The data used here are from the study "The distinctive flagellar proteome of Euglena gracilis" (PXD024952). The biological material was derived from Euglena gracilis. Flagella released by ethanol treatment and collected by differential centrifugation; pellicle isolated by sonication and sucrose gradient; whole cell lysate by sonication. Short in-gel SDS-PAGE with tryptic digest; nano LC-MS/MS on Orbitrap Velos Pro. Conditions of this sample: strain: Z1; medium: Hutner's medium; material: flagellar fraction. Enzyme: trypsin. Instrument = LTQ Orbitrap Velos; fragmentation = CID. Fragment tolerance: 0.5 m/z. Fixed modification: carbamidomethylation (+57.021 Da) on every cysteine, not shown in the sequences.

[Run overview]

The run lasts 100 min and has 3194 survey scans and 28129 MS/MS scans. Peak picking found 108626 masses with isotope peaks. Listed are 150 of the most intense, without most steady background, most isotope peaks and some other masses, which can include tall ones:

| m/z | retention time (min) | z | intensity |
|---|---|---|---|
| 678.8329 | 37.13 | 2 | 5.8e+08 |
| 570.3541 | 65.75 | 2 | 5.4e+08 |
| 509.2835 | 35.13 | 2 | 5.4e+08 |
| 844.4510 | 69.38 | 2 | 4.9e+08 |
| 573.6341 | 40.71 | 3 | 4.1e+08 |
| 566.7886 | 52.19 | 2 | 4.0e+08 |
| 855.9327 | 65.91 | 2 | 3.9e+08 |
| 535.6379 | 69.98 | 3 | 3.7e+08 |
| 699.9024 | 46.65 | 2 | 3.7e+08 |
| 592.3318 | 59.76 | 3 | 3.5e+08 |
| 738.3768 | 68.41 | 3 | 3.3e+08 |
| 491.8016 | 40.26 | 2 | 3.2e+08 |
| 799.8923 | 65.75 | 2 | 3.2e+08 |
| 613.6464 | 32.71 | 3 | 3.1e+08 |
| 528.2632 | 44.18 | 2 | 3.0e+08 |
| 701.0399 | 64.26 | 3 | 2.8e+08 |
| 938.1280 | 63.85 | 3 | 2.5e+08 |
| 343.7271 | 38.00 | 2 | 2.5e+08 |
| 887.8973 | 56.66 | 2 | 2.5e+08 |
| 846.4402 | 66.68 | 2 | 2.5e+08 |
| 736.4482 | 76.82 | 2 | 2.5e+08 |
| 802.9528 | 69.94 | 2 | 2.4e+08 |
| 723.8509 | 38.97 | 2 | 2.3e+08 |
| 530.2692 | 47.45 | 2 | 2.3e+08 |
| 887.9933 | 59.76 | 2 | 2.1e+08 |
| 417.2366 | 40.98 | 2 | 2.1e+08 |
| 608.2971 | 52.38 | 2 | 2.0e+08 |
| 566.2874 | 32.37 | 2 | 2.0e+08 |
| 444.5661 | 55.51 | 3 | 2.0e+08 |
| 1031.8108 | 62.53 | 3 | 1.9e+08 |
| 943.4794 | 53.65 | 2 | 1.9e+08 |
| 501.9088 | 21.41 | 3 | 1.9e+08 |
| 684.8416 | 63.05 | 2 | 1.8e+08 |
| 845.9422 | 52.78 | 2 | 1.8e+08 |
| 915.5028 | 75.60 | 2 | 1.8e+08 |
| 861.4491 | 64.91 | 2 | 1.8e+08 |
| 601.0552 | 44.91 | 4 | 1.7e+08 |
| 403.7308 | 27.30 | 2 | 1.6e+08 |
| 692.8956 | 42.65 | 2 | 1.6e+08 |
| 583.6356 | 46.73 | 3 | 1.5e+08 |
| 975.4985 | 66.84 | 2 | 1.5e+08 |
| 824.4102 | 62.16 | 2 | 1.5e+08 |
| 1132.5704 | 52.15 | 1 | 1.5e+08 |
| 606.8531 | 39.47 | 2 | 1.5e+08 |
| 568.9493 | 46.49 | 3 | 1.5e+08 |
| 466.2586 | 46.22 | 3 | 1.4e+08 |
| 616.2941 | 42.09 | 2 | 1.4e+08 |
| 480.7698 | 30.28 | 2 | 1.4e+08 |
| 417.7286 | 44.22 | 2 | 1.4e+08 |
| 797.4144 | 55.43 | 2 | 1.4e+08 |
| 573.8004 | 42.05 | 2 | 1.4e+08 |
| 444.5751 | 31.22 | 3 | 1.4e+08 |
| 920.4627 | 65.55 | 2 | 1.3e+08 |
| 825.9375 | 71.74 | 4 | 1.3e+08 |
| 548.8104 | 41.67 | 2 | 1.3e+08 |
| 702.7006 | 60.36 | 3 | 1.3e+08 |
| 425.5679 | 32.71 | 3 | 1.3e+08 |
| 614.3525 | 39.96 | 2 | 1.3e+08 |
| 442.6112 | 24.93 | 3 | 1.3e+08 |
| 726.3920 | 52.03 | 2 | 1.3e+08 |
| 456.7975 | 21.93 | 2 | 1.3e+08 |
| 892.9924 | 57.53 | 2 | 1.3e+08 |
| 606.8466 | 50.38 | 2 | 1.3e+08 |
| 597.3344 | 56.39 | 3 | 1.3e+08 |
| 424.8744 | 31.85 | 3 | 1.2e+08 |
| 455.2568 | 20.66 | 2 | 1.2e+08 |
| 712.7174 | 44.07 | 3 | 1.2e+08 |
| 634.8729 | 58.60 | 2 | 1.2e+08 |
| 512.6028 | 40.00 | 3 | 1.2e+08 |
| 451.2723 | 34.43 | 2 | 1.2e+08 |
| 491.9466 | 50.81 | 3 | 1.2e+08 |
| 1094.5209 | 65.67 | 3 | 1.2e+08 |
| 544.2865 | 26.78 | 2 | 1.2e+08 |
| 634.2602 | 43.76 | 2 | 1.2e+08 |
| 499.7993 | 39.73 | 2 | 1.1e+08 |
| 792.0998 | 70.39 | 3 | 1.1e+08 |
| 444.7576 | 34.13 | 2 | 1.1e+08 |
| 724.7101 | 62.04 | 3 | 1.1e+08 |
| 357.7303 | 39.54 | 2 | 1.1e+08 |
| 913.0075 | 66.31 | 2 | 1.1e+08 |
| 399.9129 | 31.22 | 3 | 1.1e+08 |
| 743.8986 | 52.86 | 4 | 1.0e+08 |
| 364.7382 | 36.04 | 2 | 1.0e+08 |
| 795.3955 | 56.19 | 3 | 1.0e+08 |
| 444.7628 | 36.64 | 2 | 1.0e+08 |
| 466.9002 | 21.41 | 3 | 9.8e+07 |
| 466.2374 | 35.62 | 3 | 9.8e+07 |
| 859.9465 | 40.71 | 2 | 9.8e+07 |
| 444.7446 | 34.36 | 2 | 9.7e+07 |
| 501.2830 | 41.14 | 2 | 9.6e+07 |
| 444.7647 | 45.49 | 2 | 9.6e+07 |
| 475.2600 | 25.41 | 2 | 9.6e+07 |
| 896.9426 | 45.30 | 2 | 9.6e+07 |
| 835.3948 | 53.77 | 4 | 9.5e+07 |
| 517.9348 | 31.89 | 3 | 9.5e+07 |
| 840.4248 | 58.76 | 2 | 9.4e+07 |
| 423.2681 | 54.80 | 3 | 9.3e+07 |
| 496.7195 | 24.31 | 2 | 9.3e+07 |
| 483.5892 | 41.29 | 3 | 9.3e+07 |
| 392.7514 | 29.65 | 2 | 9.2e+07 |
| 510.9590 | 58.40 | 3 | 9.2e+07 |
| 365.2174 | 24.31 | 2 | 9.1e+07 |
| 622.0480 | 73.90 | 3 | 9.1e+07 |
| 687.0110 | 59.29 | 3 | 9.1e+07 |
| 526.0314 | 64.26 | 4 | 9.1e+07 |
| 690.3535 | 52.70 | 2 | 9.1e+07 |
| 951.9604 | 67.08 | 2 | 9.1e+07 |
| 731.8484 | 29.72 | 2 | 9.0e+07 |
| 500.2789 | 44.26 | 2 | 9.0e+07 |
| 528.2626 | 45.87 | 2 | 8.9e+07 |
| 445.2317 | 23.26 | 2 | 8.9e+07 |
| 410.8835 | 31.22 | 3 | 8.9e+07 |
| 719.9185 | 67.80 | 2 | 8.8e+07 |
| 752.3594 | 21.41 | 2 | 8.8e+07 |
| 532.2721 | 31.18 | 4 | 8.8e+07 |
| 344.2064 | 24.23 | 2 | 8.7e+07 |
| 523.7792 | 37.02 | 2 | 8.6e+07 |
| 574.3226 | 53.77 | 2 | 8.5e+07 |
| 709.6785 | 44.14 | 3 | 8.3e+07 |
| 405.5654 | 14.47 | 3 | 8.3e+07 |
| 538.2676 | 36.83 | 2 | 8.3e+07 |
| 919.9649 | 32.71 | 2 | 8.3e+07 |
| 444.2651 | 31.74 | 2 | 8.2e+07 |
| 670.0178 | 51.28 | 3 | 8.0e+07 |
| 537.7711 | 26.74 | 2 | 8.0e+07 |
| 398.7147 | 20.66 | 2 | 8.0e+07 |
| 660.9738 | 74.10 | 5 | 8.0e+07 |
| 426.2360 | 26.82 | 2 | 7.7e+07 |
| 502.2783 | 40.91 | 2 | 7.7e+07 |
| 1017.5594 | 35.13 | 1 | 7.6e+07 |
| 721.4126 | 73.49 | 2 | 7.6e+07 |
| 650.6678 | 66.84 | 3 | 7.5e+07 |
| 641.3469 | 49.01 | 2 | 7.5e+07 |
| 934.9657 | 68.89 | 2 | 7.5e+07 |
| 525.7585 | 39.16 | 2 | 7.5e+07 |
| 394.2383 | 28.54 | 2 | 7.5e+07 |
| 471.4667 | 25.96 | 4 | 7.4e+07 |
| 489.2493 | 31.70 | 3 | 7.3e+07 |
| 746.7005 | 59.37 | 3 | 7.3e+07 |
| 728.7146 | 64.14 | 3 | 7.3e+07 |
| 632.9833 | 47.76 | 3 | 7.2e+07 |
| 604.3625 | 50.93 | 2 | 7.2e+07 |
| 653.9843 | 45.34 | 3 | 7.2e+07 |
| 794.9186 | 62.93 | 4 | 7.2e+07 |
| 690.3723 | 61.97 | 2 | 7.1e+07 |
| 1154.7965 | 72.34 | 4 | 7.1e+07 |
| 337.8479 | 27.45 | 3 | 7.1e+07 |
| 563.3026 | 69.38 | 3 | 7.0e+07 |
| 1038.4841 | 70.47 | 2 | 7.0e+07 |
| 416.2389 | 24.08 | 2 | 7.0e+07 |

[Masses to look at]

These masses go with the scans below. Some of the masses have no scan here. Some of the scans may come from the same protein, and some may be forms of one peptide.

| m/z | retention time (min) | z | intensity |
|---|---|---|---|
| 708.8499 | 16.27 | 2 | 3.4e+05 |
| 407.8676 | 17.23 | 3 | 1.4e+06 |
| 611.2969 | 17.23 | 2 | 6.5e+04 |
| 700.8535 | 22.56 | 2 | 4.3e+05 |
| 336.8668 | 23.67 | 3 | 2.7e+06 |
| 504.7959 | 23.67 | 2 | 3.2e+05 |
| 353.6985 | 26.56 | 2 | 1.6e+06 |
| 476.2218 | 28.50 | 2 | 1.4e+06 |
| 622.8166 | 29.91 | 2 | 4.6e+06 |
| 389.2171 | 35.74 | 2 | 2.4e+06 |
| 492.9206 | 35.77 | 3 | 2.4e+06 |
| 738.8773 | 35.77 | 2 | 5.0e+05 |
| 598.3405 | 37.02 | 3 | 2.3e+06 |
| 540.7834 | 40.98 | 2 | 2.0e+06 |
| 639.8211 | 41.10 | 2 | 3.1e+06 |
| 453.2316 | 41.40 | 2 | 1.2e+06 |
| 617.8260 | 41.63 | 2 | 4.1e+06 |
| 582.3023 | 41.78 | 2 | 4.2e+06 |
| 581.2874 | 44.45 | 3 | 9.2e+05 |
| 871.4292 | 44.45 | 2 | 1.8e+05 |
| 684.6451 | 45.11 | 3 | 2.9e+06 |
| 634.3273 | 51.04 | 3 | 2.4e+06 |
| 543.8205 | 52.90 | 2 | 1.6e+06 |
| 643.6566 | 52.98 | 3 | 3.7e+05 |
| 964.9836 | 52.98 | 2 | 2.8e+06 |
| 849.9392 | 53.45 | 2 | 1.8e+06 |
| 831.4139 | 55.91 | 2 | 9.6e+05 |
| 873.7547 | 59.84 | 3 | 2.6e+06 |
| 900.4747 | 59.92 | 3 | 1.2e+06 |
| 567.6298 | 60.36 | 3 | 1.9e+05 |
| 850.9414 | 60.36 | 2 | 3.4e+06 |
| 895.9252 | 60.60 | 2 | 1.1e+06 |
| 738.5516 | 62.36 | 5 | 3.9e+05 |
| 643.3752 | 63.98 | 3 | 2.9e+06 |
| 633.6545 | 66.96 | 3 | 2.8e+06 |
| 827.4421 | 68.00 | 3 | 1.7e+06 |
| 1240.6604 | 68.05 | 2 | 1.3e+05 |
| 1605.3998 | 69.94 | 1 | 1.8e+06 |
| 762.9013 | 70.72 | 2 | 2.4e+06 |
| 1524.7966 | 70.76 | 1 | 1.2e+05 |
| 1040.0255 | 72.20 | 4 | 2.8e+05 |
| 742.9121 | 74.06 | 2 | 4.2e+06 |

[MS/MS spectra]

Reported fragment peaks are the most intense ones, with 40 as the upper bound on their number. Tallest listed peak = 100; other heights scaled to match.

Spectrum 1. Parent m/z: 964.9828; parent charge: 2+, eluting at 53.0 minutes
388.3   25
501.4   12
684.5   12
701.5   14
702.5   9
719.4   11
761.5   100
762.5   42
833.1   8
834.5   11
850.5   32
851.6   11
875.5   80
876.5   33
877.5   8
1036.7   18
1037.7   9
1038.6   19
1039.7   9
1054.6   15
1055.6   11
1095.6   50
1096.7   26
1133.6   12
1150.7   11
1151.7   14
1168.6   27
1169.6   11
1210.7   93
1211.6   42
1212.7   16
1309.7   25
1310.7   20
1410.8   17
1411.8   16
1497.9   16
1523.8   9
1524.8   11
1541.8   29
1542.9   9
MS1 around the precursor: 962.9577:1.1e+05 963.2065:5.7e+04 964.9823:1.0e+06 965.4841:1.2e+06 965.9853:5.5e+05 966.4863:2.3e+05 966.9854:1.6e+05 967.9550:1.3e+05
Top hit: FVNASTVDGYNPYIVNR
Certainty: near certain, 99%
Fragment ions: y3 at 388.3; y4 at 501.4; b7-H2O at 701.5; b7 at 719.4; y6 at 761.5; y6 M+1 at 762.5; y15-H2O++ at 833.1; b8 at 834.5; y7 at 875.5; y7 M+1 at 876.5; y8 at 1038.6; y8 M+1 at 1039.7; b10 at 1054.6; b10 M+1 at 1055.6; y9 at 1095.6; y9 M+1 at 1096.7; b11-NH3 at 1151.7; b11 at 1168.6; b11 M+1 at 1169.6; y10 at 1210.7; y10 M+1 at 1211.6; y11 at 1309.7; y11 M+1 at 1310.7; y12 at 1410.8; y12 M+1 at 1411.8; y13 at 1497.9; b14-H2O at 1523.8; b14-NH3 at 1524.8; b14 at 1541.8; b14 M+1 at 1542.9

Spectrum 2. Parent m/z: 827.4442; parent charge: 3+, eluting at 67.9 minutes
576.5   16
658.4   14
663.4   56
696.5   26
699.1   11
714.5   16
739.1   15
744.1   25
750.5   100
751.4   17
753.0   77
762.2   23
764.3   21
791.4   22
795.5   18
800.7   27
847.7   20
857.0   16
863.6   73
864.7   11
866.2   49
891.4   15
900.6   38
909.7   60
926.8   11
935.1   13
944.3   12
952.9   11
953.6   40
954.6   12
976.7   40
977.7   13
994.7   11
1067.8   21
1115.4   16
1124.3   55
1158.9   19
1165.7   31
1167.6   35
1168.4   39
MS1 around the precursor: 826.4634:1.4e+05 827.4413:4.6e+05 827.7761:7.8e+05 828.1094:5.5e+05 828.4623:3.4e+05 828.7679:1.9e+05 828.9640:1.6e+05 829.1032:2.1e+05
Top hit: ATTVWHSGLPDPEILLSSTQLSK
Certainty: near certain, 99%
Fragment ions: y5 at 576.5; y12++ at 658.4; y6 at 663.4; b6 or b13++ at 696.5; b14-H2O++ at 744.1; y7 at 750.5; y7 M+1 at 751.4; b14++ at 753.0; b15-H2O++ at 800.7; b16-H2O++ at 857.0; y8 at 863.6; y8 M+1 at 864.7; b16++ at 866.2; b17-H2O++ at 900.6; b17++ at 909.7; b18-H2O++ at 944.3; b9 at 953.6; b9 M+1 at 954.6; y9 at 976.7; y9 M+1 at 977.7; b19-H2O++ at 994.7; b20++ at 1067.8; b21-H2O++ at 1115.4; b21++ at 1124.3; b22-H2O++ at 1158.9; b11 at 1165.7; b22++ at 1167.6

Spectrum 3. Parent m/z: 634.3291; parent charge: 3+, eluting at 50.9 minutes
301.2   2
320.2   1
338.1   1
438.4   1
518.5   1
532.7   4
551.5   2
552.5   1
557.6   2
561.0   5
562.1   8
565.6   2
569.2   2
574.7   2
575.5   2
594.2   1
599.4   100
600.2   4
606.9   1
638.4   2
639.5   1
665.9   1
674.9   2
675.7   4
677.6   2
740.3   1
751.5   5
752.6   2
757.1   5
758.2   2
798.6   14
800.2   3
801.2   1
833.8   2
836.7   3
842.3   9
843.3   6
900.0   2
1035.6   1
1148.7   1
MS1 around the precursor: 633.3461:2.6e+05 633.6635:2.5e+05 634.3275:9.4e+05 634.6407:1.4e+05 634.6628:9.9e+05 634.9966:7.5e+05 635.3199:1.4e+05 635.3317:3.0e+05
Top hit: TDGLYHAYNLLSLHPGK isolated at M+2
Certainty: likely, 65%
Alternatives: TDGLYHAYN(+0.98)LLSLHPGK isolated at M+1, long shot, 35%
Fragment ions, taking the likeliest candidate: b10++ at 574.7; y16+++ at 600.2; y6 at 638.4; y6 M+1 at 639.5; y12++ at 675.7; y7 at 751.5; y7 M+1 at 752.6; y13++ at 757.1; b14++ at 800.2; y15++ at 842.3

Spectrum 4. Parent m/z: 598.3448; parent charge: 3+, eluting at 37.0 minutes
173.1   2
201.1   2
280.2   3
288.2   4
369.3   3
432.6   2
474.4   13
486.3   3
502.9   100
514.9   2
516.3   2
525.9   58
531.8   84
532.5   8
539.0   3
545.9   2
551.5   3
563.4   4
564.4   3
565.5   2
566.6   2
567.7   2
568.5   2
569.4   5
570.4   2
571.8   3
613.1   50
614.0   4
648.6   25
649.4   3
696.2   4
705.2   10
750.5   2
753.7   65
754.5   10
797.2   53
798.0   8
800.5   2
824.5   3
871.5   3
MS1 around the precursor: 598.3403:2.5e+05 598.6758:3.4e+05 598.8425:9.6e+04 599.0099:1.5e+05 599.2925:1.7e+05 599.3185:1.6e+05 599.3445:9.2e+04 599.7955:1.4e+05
Top hit: unassigned

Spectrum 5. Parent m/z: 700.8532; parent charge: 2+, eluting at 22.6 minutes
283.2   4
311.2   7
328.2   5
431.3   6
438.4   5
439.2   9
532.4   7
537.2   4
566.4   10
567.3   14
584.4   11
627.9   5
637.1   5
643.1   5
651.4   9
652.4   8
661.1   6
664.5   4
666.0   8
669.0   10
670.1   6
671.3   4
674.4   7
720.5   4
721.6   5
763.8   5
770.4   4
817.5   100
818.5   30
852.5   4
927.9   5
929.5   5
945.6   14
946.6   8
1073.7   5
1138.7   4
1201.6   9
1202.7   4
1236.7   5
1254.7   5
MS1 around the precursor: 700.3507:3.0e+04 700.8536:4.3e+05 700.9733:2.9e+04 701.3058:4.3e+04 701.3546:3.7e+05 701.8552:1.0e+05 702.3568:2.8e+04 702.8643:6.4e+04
Top hit: QAGAQQPGMTGQVK
Certainty: near certain, 99%
Fragment ions: b4-NH3 at 311.2; b4 at 328.2; y4 at 431.3; b5-H2O at 438.4; b5-NH3 at 439.2; y5 at 532.4; b6-H2O at 566.4; b6-NH3 at 567.3; b6 at 584.4; y13++ at 637.1; y8 at 817.5; y8 M+1 at 818.5; b9-NH3 at 852.5; y9 at 945.6; y9 M+1 at 946.6; y10 at 1073.7; b12-NH3 at 1138.7; y12 at 1201.6; y12 M+1 at 1202.7; b13-H2O at 1236.7

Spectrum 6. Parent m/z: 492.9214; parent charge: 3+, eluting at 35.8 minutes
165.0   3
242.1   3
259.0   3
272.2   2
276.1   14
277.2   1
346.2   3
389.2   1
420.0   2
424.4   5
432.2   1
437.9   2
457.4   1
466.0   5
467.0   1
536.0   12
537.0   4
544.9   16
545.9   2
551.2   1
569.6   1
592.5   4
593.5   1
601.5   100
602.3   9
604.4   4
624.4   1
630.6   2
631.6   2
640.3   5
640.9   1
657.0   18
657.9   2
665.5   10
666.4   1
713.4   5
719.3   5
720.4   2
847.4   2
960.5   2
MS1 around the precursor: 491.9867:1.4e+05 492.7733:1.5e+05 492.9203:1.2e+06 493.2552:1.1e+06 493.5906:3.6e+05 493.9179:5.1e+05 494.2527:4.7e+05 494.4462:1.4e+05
Top hit: FQIQLKDEEGNR
Certainty: near certain, 99%
Fragment ions: b2 at 276.1; y3 at 346.2; y7++ at 424.4; y9-H2O++ at 536.0; y9++ at 544.9; y10-H2O++ at 592.5; y10++ at 601.5; y5 at 604.4; y11++ at 665.5; y6 at 719.3; y6 M+1 at 720.4; y7 at 847.4; y8 at 960.5

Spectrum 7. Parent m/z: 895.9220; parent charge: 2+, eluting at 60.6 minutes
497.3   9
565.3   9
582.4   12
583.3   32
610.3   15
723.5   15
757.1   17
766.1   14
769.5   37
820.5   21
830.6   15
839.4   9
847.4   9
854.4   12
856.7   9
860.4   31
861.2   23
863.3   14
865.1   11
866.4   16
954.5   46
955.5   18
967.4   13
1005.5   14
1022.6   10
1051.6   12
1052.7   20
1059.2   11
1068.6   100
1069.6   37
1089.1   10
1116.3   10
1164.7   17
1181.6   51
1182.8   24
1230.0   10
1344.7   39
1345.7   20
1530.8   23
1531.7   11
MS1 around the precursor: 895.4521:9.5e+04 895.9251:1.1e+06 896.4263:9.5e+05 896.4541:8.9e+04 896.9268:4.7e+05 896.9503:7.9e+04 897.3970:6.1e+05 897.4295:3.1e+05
Top hit: IFGEYLNANGESWYK
Certainty: near certain, 99%
Fragment ions: y4-H2O at 565.3; a5 at 582.4; y4 at 583.3; b5 at 610.3; b6 at 723.5; y13-H2O++ at 757.1; y13++ at 766.1; y6 at 769.5; b7-NH3 at 820.5; y14-H2O++ at 830.6; y14++ at 839.4; y7-NH3 at 866.4; y8 at 954.5; y8 M+1 at 955.5; b9-NH3 at 1005.5; b9 at 1022.6; y9-NH3 or a10 at 1051.6; y9 at 1068.6; y9 M+1 at 1069.6; y10 at 1181.6; y10 M+1 at 1182.8; y11 at 1344.7; y11 M+1 at 1345.7; y13 at 1530.8; y13 M+1 at 1531.7

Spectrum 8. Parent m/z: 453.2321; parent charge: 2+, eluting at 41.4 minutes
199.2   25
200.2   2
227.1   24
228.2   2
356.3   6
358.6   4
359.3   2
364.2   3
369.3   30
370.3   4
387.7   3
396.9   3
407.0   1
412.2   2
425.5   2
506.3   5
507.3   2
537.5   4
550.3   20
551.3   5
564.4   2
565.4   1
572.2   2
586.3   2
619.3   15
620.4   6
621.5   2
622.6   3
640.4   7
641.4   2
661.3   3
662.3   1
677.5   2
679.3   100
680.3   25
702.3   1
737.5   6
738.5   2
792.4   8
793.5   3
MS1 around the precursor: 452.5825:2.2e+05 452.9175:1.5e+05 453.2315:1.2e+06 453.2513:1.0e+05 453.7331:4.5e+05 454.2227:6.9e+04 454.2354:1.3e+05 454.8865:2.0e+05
Top hit: LLEWCGK
Certainty: near certain, 99%
Fragment ions: a2 at 199.2; b2 at 227.1; b3 at 356.3; y3 at 364.2; y6++ at 396.9; y4 at 550.3; y4 M+1 at 551.3; y5-H2O at 661.3; y5 at 679.3; y5 M+1 at 680.3; b5 at 702.3; y6 at 792.4; y6 M+1 at 793.5

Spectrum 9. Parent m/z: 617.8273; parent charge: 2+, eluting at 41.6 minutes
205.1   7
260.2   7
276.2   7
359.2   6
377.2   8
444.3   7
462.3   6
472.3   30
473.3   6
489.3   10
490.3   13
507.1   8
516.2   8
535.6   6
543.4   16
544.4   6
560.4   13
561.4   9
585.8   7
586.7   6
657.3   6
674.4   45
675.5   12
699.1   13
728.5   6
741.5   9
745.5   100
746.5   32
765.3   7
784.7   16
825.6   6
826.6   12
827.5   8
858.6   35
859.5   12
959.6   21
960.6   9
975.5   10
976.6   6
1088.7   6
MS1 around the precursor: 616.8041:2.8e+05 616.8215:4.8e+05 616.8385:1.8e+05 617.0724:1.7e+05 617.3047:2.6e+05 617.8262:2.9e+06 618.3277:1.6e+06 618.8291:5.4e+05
Top hit: FGATLANANDLK
Certainty: near certain, 99%
Fragment ions: b2 at 205.1; y2 at 260.2; b3 at 276.2; b4-H2O at 359.2; b4 at 377.2; a5 at 462.3; b5-H2O at 472.3; y4 at 489.3; b5 at 490.3; b6-H2O or y5-NH3 at 543.4; y5 at 560.4; b6 at 561.4; y6 at 674.4; b7 at 675.5; y7 at 745.5; y8 at 858.6; y8 M+1 at 859.5; y9 at 959.6; y9 M+1 at 960.6; b10 at 975.5; b10 M+1 at 976.6; b11 at 1088.7

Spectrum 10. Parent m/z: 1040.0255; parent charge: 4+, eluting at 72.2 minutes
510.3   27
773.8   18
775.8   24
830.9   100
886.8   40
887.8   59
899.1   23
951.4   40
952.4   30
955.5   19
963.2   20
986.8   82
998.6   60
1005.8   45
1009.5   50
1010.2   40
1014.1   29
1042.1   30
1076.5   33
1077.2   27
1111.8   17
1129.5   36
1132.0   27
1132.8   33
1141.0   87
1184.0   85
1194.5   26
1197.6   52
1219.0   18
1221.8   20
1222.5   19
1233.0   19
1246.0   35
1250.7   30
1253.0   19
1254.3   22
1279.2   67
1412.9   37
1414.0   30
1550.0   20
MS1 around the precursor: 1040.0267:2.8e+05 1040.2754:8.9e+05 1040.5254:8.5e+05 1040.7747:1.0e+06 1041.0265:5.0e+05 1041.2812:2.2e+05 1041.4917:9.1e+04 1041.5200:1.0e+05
Top hit: no confident match

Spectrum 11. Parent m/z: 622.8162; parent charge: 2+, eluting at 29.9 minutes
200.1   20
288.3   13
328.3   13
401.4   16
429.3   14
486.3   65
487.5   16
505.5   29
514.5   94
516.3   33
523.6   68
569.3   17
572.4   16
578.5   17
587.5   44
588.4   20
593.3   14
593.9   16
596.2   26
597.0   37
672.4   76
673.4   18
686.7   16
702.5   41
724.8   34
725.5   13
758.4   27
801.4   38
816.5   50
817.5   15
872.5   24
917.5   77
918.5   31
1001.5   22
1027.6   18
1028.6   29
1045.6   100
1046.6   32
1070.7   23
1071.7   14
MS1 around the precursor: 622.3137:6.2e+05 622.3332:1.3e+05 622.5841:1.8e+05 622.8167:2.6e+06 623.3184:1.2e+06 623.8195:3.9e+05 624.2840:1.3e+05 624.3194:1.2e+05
Top hit: AQQTNDADLIR
Certainty: near certain, 99%
Fragment ions: b2 at 200.1; y2 at 288.3; b3 at 328.3; y3 at 401.4; b4 at 429.3; y4 at 516.3; y9++ at 523.6; y5-H2O at 569.3; y10-H2O++ at 578.5; y5 at 587.5; y5 M+1 at 588.4; y6 at 702.5; y7 at 816.5; y7 M+1 at 817.5; y8 at 917.5; y8 M+1 at 918.5; y9-H2O at 1027.6; y9-NH3 at 1028.6; y9 at 1045.6; y9 M+1 at 1046.6; b10 at 1070.7; b10 M+1 at 1071.7

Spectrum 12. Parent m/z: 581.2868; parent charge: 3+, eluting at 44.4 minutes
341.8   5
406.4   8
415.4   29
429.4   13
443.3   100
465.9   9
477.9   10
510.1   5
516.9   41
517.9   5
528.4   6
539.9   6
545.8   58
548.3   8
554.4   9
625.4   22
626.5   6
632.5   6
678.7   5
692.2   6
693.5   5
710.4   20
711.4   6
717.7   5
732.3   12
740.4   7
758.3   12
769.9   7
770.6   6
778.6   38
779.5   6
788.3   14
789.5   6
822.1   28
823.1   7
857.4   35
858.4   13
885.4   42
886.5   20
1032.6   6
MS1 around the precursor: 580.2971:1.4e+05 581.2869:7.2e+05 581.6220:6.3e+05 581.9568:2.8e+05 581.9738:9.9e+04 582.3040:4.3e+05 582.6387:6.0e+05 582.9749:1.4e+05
Top hit: VSAEHSVFPYYTVDK
Certainty: near certain, 99%
Fragment ions: b8++ at 429.4; y7++ at 443.3; b9++ at 477.9; y8++ at 516.9; y5 at 625.4; y5 M+1 at 626.5; b7 at 710.4; b7 M+1 at 711.4; y13++ at 778.6; y6 at 788.3; y14++ at 822.1; b8 at 857.4; b8 M+1 at 858.4; y7 at 885.4; y7 M+1 at 886.5; y8 at 1032.6

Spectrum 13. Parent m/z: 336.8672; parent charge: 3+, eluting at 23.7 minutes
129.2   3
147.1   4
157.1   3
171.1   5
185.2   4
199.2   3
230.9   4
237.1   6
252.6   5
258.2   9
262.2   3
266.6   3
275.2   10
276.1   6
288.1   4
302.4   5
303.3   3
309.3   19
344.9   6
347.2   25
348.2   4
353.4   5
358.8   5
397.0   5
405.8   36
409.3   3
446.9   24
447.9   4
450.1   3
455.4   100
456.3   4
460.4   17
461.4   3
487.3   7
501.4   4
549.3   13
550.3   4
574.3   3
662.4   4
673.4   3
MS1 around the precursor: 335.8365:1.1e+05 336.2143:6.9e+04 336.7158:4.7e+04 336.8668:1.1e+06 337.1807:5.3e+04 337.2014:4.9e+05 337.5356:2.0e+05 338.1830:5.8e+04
Top hit: VVHVNLAEK
Certainty: near certain, 99%
Fragment ions: y1 at 147.1; b2 at 199.2; y2-H2O at 258.2; b5++ at 275.2; y3 at 347.2; y7++ at 405.8; y8++ at 455.4; y4 at 460.4; y4 M+1 at 461.4; b5 at 549.3; b5 M+1 at 550.3; y5 at 574.3; b6 at 662.4; y6 at 673.4

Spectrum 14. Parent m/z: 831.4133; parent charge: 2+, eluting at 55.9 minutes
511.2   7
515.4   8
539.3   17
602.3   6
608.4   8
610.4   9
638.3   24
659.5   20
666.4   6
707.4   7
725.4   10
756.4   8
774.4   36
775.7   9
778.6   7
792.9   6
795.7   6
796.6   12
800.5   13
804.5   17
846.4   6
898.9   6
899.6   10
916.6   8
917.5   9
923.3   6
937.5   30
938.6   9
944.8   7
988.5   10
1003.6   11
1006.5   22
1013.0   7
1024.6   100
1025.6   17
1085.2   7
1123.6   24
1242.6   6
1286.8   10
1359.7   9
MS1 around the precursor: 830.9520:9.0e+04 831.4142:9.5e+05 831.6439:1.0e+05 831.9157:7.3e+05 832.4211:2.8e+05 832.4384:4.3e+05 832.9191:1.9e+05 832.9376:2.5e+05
Top hit: VFEYVSYDGSLVQR
Certainty: near certain, 99%
Fragment ions: a4 at 511.2; y4 at 515.4; b4 at 539.3; y5 at 602.3; a5 at 610.4; b5 at 638.3; y6 at 659.5; b6-H2O at 707.4; b6 at 725.4; y7-H2O at 756.4; y7 at 774.4; y8 at 937.5; y8 M+1 at 938.6; b8 at 1003.6; y9-H2O at 1006.5; y9 at 1024.6; y9 M+1 at 1025.6; y10 at 1123.6; b11-H2O at 1242.6; y11 at 1286.8; b12 at 1359.7

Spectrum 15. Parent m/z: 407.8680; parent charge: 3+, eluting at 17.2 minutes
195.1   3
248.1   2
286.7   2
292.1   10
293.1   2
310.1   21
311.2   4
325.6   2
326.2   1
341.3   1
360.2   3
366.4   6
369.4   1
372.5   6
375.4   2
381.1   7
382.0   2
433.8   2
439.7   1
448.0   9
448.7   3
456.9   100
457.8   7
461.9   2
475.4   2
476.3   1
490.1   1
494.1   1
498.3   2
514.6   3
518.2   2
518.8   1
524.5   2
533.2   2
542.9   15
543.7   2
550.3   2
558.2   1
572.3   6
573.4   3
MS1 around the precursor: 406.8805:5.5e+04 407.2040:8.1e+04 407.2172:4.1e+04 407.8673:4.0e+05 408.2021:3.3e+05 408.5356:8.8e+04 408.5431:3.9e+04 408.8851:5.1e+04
Top hit: HGDPSRPWNR
Certainty: near certain, 99%
Fragment ions: b2 at 195.1; b3-H2O at 292.1; b3 at 310.1; y7-H2O++ at 448.0; y7++ at 456.9; y8++ at 514.6; b9++ at 524.5; y9++ at 542.9; y4 at 572.3

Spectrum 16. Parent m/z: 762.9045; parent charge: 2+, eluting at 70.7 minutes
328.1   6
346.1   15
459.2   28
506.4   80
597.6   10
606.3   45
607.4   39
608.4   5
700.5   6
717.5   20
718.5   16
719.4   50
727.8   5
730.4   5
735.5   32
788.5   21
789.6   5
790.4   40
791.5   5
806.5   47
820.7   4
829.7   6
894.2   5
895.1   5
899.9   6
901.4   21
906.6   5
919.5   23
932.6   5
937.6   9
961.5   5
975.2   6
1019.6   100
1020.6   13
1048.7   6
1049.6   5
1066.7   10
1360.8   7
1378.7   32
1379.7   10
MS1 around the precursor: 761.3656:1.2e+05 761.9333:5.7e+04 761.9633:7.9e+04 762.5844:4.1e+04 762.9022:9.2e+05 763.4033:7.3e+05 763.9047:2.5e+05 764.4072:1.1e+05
Top hit: (+42.01)-SSELFIAQTPYVK
Certainty: near certain, 99%
Fragment ions: b3-H2O at 328.1; b3 at 346.1; b4 at 459.2; y4 at 506.4; b5 at 606.3; y5 at 607.4; y5 M+1 at 608.4; y6-H2O at 717.5; b6 at 719.4; y6 at 735.5; y7-H2O at 788.5; y7-H2O M+1 at 789.6; b7 at 790.4; b7 M+1 at 791.5; y7 at 806.5; b8-NH3 at 901.4; y8 at 919.5; b9 at 1019.6; b9 M+1 at 1020.6; y9-H2O at 1048.7; y9 at 1066.7; b12-H2O at 1360.8; b12 at 1378.7; b12 M+1 at 1379.7

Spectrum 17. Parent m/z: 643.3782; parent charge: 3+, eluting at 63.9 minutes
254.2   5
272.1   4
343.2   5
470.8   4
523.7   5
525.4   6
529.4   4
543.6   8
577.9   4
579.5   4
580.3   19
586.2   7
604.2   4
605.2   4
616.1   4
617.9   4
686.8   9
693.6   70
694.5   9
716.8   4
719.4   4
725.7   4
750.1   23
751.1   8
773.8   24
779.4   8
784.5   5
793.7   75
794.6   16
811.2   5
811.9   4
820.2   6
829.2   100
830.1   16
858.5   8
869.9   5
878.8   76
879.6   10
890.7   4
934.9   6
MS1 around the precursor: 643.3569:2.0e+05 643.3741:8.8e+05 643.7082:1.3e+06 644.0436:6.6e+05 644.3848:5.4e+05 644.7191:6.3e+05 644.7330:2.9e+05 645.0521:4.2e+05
Top hit: ATVASLLDADITAGAVALKK
Certainty: very likely, 90%
Fragment ions: b3-H2O at 254.2; b3 at 272.1; b4 at 343.2; b6-H2O at 525.4; b6 at 543.6; y12++ at 579.5; y7 at 686.8; y14++ at 693.6; y15++ at 750.1; y16++ at 793.7; y17++ at 829.2; y18++ at 878.8

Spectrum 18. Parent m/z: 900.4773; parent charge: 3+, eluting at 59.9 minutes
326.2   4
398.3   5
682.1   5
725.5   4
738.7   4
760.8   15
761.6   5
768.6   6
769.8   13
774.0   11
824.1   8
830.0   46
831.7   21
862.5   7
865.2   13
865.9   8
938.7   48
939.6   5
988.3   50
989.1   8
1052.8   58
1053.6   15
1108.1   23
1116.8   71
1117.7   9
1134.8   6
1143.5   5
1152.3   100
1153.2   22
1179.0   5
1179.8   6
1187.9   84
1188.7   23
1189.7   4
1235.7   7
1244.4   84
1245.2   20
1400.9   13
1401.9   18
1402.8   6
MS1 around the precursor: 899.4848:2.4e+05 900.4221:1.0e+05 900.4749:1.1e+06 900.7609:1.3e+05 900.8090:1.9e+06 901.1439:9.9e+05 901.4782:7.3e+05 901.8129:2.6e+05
Top hit: VLLAAQEVTLDAIDRNDGCVGTLQK
Certainty: near certain, 99%
Fragment ions: y12++ at 682.1; y14++ at 774.0; b8 at 824.1; y23+++ at 830.0; y15++ at 831.7; y17++ or b18-H2O++ at 938.7; y18++ at 988.3; y19++ at 1052.8; y20++ at 1116.8; y21++ at 1152.3; y22++ at 1187.9; y23++ at 1244.4

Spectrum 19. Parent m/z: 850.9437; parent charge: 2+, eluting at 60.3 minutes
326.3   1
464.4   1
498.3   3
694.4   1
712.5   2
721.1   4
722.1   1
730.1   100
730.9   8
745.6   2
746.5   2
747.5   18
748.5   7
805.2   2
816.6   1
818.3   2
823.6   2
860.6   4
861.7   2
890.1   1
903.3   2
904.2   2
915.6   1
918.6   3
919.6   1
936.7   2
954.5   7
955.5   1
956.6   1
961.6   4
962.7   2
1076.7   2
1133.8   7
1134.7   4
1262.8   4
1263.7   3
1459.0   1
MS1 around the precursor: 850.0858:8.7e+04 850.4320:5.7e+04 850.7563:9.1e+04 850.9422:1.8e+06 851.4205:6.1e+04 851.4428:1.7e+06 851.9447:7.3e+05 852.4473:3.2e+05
Top hit: EIPVEGDTLPADVAFK
Certainty: near certain, 99%
Fragment ions: y14-H2O++ at 721.1; y14++ at 730.1; y7 at 747.5; y7 M+1 at 748.5; y8 at 860.6; y8 M+1 at 861.7; b9 at 954.5; b9 M+1 at 955.5; y9 at 961.6; y9 M+1 at 962.7; y11 at 1133.8; y11 M+1 at 1134.7; y12 at 1262.8; y12 M+1 at 1263.7

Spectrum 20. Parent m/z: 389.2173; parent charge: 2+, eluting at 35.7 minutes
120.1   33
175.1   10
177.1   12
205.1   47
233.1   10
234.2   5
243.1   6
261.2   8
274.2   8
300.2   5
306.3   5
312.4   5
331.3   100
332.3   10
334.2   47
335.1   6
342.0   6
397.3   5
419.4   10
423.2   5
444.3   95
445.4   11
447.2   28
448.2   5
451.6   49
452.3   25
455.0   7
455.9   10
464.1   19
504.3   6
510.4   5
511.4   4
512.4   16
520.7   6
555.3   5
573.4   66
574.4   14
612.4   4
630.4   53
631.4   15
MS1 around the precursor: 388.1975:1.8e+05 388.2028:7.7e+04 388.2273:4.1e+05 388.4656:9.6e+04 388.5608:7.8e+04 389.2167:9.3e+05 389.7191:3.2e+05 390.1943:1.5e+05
Top hit: FGELGVR
Certainty: near certain, 99%
Fragment ions: y1 at 175.1; a2 at 177.1; b2 at 205.1; y2 at 274.2; a3 at 306.3; y3 at 331.3; b3 at 334.2; y4 at 444.3; y4 M+1 at 445.4; b4 at 447.2; b4 M+1 at 448.2; b5 at 504.3; y5-H2O at 555.3; y5 at 573.4; y5 M+1 at 574.4; y6-H2O at 612.4; y6 at 630.4; y6 M+1 at 631.4

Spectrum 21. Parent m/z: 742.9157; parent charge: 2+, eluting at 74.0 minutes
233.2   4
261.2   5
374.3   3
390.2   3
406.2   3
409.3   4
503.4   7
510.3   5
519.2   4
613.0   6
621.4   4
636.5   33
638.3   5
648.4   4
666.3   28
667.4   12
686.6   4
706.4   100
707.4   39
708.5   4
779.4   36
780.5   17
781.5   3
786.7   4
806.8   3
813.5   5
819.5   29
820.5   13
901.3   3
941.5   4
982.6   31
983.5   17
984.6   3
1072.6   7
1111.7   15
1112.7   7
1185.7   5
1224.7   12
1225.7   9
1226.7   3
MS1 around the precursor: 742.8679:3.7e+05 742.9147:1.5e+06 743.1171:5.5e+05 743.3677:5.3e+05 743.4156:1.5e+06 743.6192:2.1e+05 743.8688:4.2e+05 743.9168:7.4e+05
Top hit: IFLEYIPVTFSR
Certainty: near certain, 99%
Fragment ions: a2 at 233.2; b2 at 261.2; b3 at 374.3; y3 at 409.3; b4 at 503.4; y4 at 510.3; y10++ at 613.0; a5 at 638.3; b5-H2O at 648.4; b5 at 666.3; b5 M+1 at 667.4; y11++ at 686.6; y6 at 706.4; y6 M+1 at 707.4; b6 at 779.4; b6 M+1 at 780.5; y7 at 819.5; y7 M+1 at 820.5; y8 at 982.6; y8 M+1 at 983.5; y9 at 1111.7; y9 M+1 at 1112.7; y10 at 1224.7; y10 M+1 at 1225.7

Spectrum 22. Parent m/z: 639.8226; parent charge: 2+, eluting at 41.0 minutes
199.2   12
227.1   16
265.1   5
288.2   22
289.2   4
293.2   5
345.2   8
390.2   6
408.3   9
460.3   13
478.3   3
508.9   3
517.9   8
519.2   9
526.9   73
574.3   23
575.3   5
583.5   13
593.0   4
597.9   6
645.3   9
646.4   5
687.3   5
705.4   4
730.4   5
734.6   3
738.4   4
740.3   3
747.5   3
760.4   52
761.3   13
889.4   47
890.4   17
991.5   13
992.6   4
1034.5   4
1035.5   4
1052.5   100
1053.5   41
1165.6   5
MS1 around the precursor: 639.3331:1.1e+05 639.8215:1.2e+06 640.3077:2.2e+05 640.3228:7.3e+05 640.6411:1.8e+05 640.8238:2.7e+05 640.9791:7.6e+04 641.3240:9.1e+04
Top hit: ILYEDANGDLR
Certainty: near certain, 99%
Fragment ions: a2 at 199.2; b2 at 227.1; y2 at 288.2; b3 at 390.2; y4 at 460.3; y9-H2O++ at 517.9; b4 at 519.2; y9++ at 526.9; y5 at 574.3; y5 M+1 at 575.3; y10++ at 583.5; y6 at 645.3; b6-H2O at 687.3; b6 at 705.4; y7 at 760.4; y7 M+1 at 761.3; y8 at 889.4; y8 M+1 at 890.4; b9 at 991.5; b9 M+1 at 992.6; y9-H2O at 1034.5; y9 at 1052.5; y9 M+1 at 1053.5; y10 at 1165.6

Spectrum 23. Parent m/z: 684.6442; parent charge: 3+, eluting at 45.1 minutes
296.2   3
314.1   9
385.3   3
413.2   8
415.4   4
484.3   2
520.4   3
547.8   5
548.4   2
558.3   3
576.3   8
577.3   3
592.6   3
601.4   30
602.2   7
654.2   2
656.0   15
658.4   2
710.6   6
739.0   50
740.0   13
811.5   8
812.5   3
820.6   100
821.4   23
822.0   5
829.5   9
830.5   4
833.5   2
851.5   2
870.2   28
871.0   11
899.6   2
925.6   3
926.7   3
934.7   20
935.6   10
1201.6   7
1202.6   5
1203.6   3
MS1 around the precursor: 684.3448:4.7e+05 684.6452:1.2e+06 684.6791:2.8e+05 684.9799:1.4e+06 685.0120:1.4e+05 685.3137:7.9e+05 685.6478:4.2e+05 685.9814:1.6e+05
Top hit: SPEVYGAFPCDPYSHTPK
Certainty: very likely, 90%
Fragment ions: b3-H2O at 296.2; b3 at 314.1; a4 at 385.3; b4 at 413.2; y7++ at 415.4; b5-H2O at 558.3; b5 at 576.3; b5 M+1 at 577.3; y10++ at 601.4; y17+++ at 656.0; y12++ at 710.6; y13++ at 739.0; y14++ at 820.6; y7 at 829.5; y7 M+1 at 830.5; b8-H2O at 833.5; b8 at 851.5; y15++ at 870.2; y16-H2O++ at 925.6; y16++ at 934.7; y10 at 1201.6; y10 M+1 at 1202.6

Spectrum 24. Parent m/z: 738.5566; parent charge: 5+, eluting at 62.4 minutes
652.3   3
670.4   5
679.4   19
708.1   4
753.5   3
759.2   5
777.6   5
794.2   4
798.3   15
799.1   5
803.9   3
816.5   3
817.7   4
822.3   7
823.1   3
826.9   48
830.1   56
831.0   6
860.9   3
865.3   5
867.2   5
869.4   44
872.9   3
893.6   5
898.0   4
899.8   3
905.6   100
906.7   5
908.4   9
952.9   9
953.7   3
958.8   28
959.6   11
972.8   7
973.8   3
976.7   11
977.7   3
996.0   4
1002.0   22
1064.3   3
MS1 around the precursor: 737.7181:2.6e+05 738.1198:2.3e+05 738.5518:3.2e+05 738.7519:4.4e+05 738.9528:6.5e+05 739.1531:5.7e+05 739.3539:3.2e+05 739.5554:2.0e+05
Top hit: TDGINWECPEPDHPHANIGYWGDHQIIYLLK
Certainty: long shot, 35%
Fragment ions: b7-H2O at 798.3; b7-H2O M+1 at 799.1; y21+++ at 830.1; y15-H2O++ or y15-NH3++ at 908.4; y24+++ at 958.8

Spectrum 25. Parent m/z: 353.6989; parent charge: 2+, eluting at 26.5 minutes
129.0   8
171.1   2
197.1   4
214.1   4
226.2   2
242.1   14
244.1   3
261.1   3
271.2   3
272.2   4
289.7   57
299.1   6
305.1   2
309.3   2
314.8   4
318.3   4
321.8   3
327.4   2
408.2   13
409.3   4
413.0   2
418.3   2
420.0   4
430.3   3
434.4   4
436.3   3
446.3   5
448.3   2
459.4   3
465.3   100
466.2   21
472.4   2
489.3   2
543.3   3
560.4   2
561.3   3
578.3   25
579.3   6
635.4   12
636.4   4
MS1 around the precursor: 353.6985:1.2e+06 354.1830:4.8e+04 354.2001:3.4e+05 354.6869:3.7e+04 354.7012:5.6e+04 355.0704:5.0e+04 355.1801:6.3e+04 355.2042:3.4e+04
Top hit: AGIGFNK
Certainty: near certain, 99%
Fragment ions: b2 at 129.0; a3 at 214.1; b3 at 242.1; y2-NH3 at 244.1; y2 at 261.1; a4 at 271.2; y5++ at 289.7; y3 at 408.2; y3 M+1 at 409.3; b5 at 446.3; y4-NH3 at 448.3; y4 at 465.3; y4 M+1 at 466.2; b6-NH3 at 543.3; y5-NH3 at 561.3; y5 at 578.3; y5 M+1 at 579.3; y6 at 635.4; y6 M+1 at 636.4

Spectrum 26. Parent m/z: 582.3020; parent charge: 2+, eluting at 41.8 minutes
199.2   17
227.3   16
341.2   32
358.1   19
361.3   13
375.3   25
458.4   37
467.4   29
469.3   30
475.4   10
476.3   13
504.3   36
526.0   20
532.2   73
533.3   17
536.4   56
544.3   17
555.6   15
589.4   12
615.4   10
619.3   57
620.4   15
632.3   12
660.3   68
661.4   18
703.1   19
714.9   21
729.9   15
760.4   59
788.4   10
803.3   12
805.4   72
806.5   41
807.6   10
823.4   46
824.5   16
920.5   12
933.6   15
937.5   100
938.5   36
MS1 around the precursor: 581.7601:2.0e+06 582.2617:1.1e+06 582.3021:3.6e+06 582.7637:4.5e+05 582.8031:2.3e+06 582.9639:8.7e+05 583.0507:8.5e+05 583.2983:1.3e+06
Top hit: ILNYQGNWR
Certainty: near certain, 99%
Fragment ions: a2 at 199.2; b2 at 227.3; b3 at 341.2; y2 at 361.3; y7++ at 469.3; y3 at 475.4; a4 at 476.3; b4 at 504.3; y8++ at 526.0; y4 at 532.2; y4 M+1 at 533.3; b5-NH3 at 615.4; b5 at 632.3; y5 at 660.3; y5 M+1 at 661.4; b7 at 803.3; y6 at 823.4; y6 M+1 at 824.5; y7 at 937.5; y7 M+1 at 938.5

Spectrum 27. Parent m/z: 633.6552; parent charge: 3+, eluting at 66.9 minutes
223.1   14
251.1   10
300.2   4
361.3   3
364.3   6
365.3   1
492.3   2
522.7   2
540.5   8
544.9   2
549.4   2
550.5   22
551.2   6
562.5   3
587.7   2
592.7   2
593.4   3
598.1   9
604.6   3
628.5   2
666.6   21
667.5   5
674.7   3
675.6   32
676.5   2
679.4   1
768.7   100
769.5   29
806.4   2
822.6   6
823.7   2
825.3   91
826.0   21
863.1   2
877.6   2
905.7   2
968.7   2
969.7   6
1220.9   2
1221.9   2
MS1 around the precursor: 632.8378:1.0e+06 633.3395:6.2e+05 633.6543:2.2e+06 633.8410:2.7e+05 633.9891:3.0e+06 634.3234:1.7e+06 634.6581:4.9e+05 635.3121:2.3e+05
Top hit: SYLWEPFVFHPSVYK
Certainty: near certain, 99%
Fragment ions: a2 at 223.1; b2 at 251.1; b3 at 364.3; b3 M+1 at 365.3; b4 or y13+++ at 550.5; y9++ at 562.5; y5 at 593.4; y11-H2O++ at 666.6; y11++ at 675.6; b5 at 679.4; y12++ at 768.7; y13++ at 825.3; y7 at 877.6

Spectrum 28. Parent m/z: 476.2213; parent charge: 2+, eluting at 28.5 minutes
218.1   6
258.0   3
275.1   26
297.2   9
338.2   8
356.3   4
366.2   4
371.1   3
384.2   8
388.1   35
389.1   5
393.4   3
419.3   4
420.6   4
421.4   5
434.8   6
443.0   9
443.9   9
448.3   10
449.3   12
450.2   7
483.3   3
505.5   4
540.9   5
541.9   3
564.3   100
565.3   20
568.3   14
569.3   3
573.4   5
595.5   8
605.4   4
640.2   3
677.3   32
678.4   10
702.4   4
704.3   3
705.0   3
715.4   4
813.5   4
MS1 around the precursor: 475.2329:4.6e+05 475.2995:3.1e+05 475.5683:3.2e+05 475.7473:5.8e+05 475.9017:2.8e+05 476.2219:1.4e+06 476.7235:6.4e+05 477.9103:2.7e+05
Top hit: NCIPEYR
Certainty: likely, 80%
Fragment ions: b2-NH3 at 258.0; b2 at 275.1; y2 at 338.2; b3-NH3 at 371.1; b3 at 388.1; b3 M+1 at 389.1; y6++ at 419.3; y3-H2O at 449.3; y4 at 564.3; y4 M+1 at 565.3; y5 at 677.3; y5 M+1 at 678.4

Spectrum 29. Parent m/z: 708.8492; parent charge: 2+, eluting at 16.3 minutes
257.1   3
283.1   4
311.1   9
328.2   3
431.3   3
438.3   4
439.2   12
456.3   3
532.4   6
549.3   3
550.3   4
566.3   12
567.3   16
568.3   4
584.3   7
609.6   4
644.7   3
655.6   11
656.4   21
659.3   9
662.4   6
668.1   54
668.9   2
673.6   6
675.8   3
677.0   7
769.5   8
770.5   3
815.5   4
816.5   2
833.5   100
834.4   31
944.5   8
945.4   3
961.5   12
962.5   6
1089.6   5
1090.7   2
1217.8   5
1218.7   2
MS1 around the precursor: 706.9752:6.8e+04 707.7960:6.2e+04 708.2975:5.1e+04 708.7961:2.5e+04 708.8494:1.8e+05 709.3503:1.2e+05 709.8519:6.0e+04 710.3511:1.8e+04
Relative to scan 5, the neutral mass is about 15.99 Da heavier. Shared peaks include scan 5's b4, b6, y4 and y5. Moved by the same mass: scan 5's y8 to 833.5, y9 to 961.5, y10 to 1089.6, y12 to 1217.8.
Top hit: QAGAQQPGM(+15.99)TGQVK
Certainty: very likely, 95%
Fragment ions: b3 at 257.1; b4-NH3 at 311.1; b4 at 328.2; y4 at 431.3; b5-H2O at 438.3; b5-NH3 at 439.2; b5 at 456.3; y5 at 532.4; b6-H2O at 566.3; b6-NH3 at 567.3; b6-NH3 M+1 at 568.3; b6 at 584.3; y6-NH3 at 662.4; y8-H2O at 815.5; y8 at 833.5; y8 M+1 at 834.4; y9-NH3 at 944.5; y9-NH3 M+1 at 945.4; y9 at 961.5; y9 M+1 at 962.5; y10 at 1089.6; y10 M+1 at 1090.7; y12 at 1217.8; y12 M+1 at 1218.7

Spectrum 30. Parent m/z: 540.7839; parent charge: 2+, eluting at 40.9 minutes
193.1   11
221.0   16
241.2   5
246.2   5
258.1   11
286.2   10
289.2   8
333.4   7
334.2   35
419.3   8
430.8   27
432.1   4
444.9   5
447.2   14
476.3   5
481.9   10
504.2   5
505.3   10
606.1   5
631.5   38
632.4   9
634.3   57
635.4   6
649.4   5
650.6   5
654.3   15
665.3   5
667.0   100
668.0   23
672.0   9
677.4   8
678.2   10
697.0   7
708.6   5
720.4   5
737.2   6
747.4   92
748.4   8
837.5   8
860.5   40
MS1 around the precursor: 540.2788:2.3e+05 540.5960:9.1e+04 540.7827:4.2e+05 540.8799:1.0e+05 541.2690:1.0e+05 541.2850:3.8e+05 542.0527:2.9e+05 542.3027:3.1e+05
Top hit: GYIIDSADVK
Certainty: near certain, 99%
Fragment ions: a2 at 193.1; b2 at 221.0; y2 at 246.2; b3 at 334.2; a4 at 419.3; y8++ at 430.8; y4 at 432.1; b4 at 447.2; y6 at 634.3; y6 M+1 at 635.4; b6 at 649.4; b7 at 720.4; y7 at 747.4; y7 M+1 at 748.4; y8 at 860.5

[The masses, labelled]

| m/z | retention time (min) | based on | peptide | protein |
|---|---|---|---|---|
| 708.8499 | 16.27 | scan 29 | QAGAQQPGM(+15.99)TGQVK | LDP1 |
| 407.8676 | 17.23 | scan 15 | HGDPSRPWNR | LDP1 |
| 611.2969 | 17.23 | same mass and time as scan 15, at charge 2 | HGDPSRPWNR | LDP1 |
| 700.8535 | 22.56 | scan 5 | QAGAQQPGMTGQVK | LDP1 |
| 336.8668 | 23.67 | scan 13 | VVHVNLAEK | LDP1 |
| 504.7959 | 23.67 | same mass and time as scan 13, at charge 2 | VVHVNLAEK | LDP1 |
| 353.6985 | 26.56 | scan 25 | AGIGFNK | LDP1 |
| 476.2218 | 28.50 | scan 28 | NCIPEYR (uncertain) | LDP1, if the peptide is right |
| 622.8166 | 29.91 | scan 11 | AQQTNDADLIR | LDP1 |
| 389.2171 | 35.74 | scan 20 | FGELGVR | LDP1 |
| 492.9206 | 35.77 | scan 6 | FQIQLKDEEGNR | LDP1 |
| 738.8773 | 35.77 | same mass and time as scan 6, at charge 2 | FQIQLKDEEGNR | LDP1 |
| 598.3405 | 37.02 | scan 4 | unlabelled | - |
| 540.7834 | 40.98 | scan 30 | GYIIDSADVK | LDP1 |
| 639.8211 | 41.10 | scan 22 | ILYEDANGDLR | LDP1 |
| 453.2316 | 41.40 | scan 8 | LLEWCGK | LDP1 |
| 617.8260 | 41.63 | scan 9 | FGATLANANDLK | LDP1 |
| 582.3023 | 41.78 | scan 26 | ILNYQGNWR | LDP1 |
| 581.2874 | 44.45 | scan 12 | VSAEHSVFPYYTVDK | LDP1 |
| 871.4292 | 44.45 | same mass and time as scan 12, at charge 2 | VSAEHSVFPYYTVDK | LDP1 |
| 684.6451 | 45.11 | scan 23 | SPEVYGAFPCDPYSHTPK | LDP1 |
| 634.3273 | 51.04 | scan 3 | TDGLYHAYNLLSLHPGK isolated at M+2 (uncertain) | LDP1 |
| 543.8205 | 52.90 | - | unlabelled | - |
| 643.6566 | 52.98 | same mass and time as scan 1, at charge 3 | FVNASTVDGYNPYIVNR | LDP1 |
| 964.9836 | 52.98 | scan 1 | FVNASTVDGYNPYIVNR | LDP1 |
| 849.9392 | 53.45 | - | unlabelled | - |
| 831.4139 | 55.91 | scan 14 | VFEYVSYDGSLVQR | LDP1 |
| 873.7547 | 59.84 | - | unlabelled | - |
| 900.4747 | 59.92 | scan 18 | VLLAAQEVTLDAIDRNDGCVGTLQK | LDP1 |
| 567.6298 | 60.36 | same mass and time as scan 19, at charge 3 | EIPVEGDTLPADVAFK | LDP1 |
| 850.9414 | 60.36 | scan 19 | EIPVEGDTLPADVAFK | LDP1 |
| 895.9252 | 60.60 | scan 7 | IFGEYLNANGESWYK | LDP1 |
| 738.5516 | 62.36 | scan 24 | TDGINWECPEPDHPHANIGYWGDHQIIYLLK (only a guess) | LDP1, if the peptide is right |
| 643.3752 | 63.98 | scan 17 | ATVASLLDADITAGAVALKK | LDP1 |
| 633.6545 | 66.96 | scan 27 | SYLWEPFVFHPSVYK | LDP1 |
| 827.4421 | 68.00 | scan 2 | ATTVWHSGLPDPEILLSSTQLSK | LDP1 |
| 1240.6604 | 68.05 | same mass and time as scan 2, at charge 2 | ATTVWHSGLPDPEILLSSTQLSK | LDP1 |
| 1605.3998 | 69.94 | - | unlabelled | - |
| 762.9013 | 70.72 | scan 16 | (+42.01)-SSELFIAQTPYVK | LDP1 |
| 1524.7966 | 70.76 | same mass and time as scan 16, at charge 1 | (+42.01)-SSELFIAQTPYVK | LDP1 |
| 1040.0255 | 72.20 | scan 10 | unlabelled | - |
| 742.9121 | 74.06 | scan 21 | IFLEYIPVTFSR | LDP1 |

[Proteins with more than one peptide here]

- Scans 1, 2, 3, 5, 6, 7, 8, 9, 11, 12, 13, 14, 15, 16, 17, 18, 19, 20, 21, 22, 23, 25, 26, 27, 29 and 30: 25 peptides of Beta-1,3-glucan phosphorylase (LDP1, A0A8D4WZD9, Euglena gracilis). These scans cover residues 2-14, 19-33, 68-82, 104-118, 233-255, 316-335, 372-381, 415-437, 439-469, 493-509, 541-547, 616-624, 781-797, 882-904, 959-983, 990-1028, 1035-1041, 1065-1078 and 1112-1127 of its 1150 residues. Scans 24 and 28 may belong here too.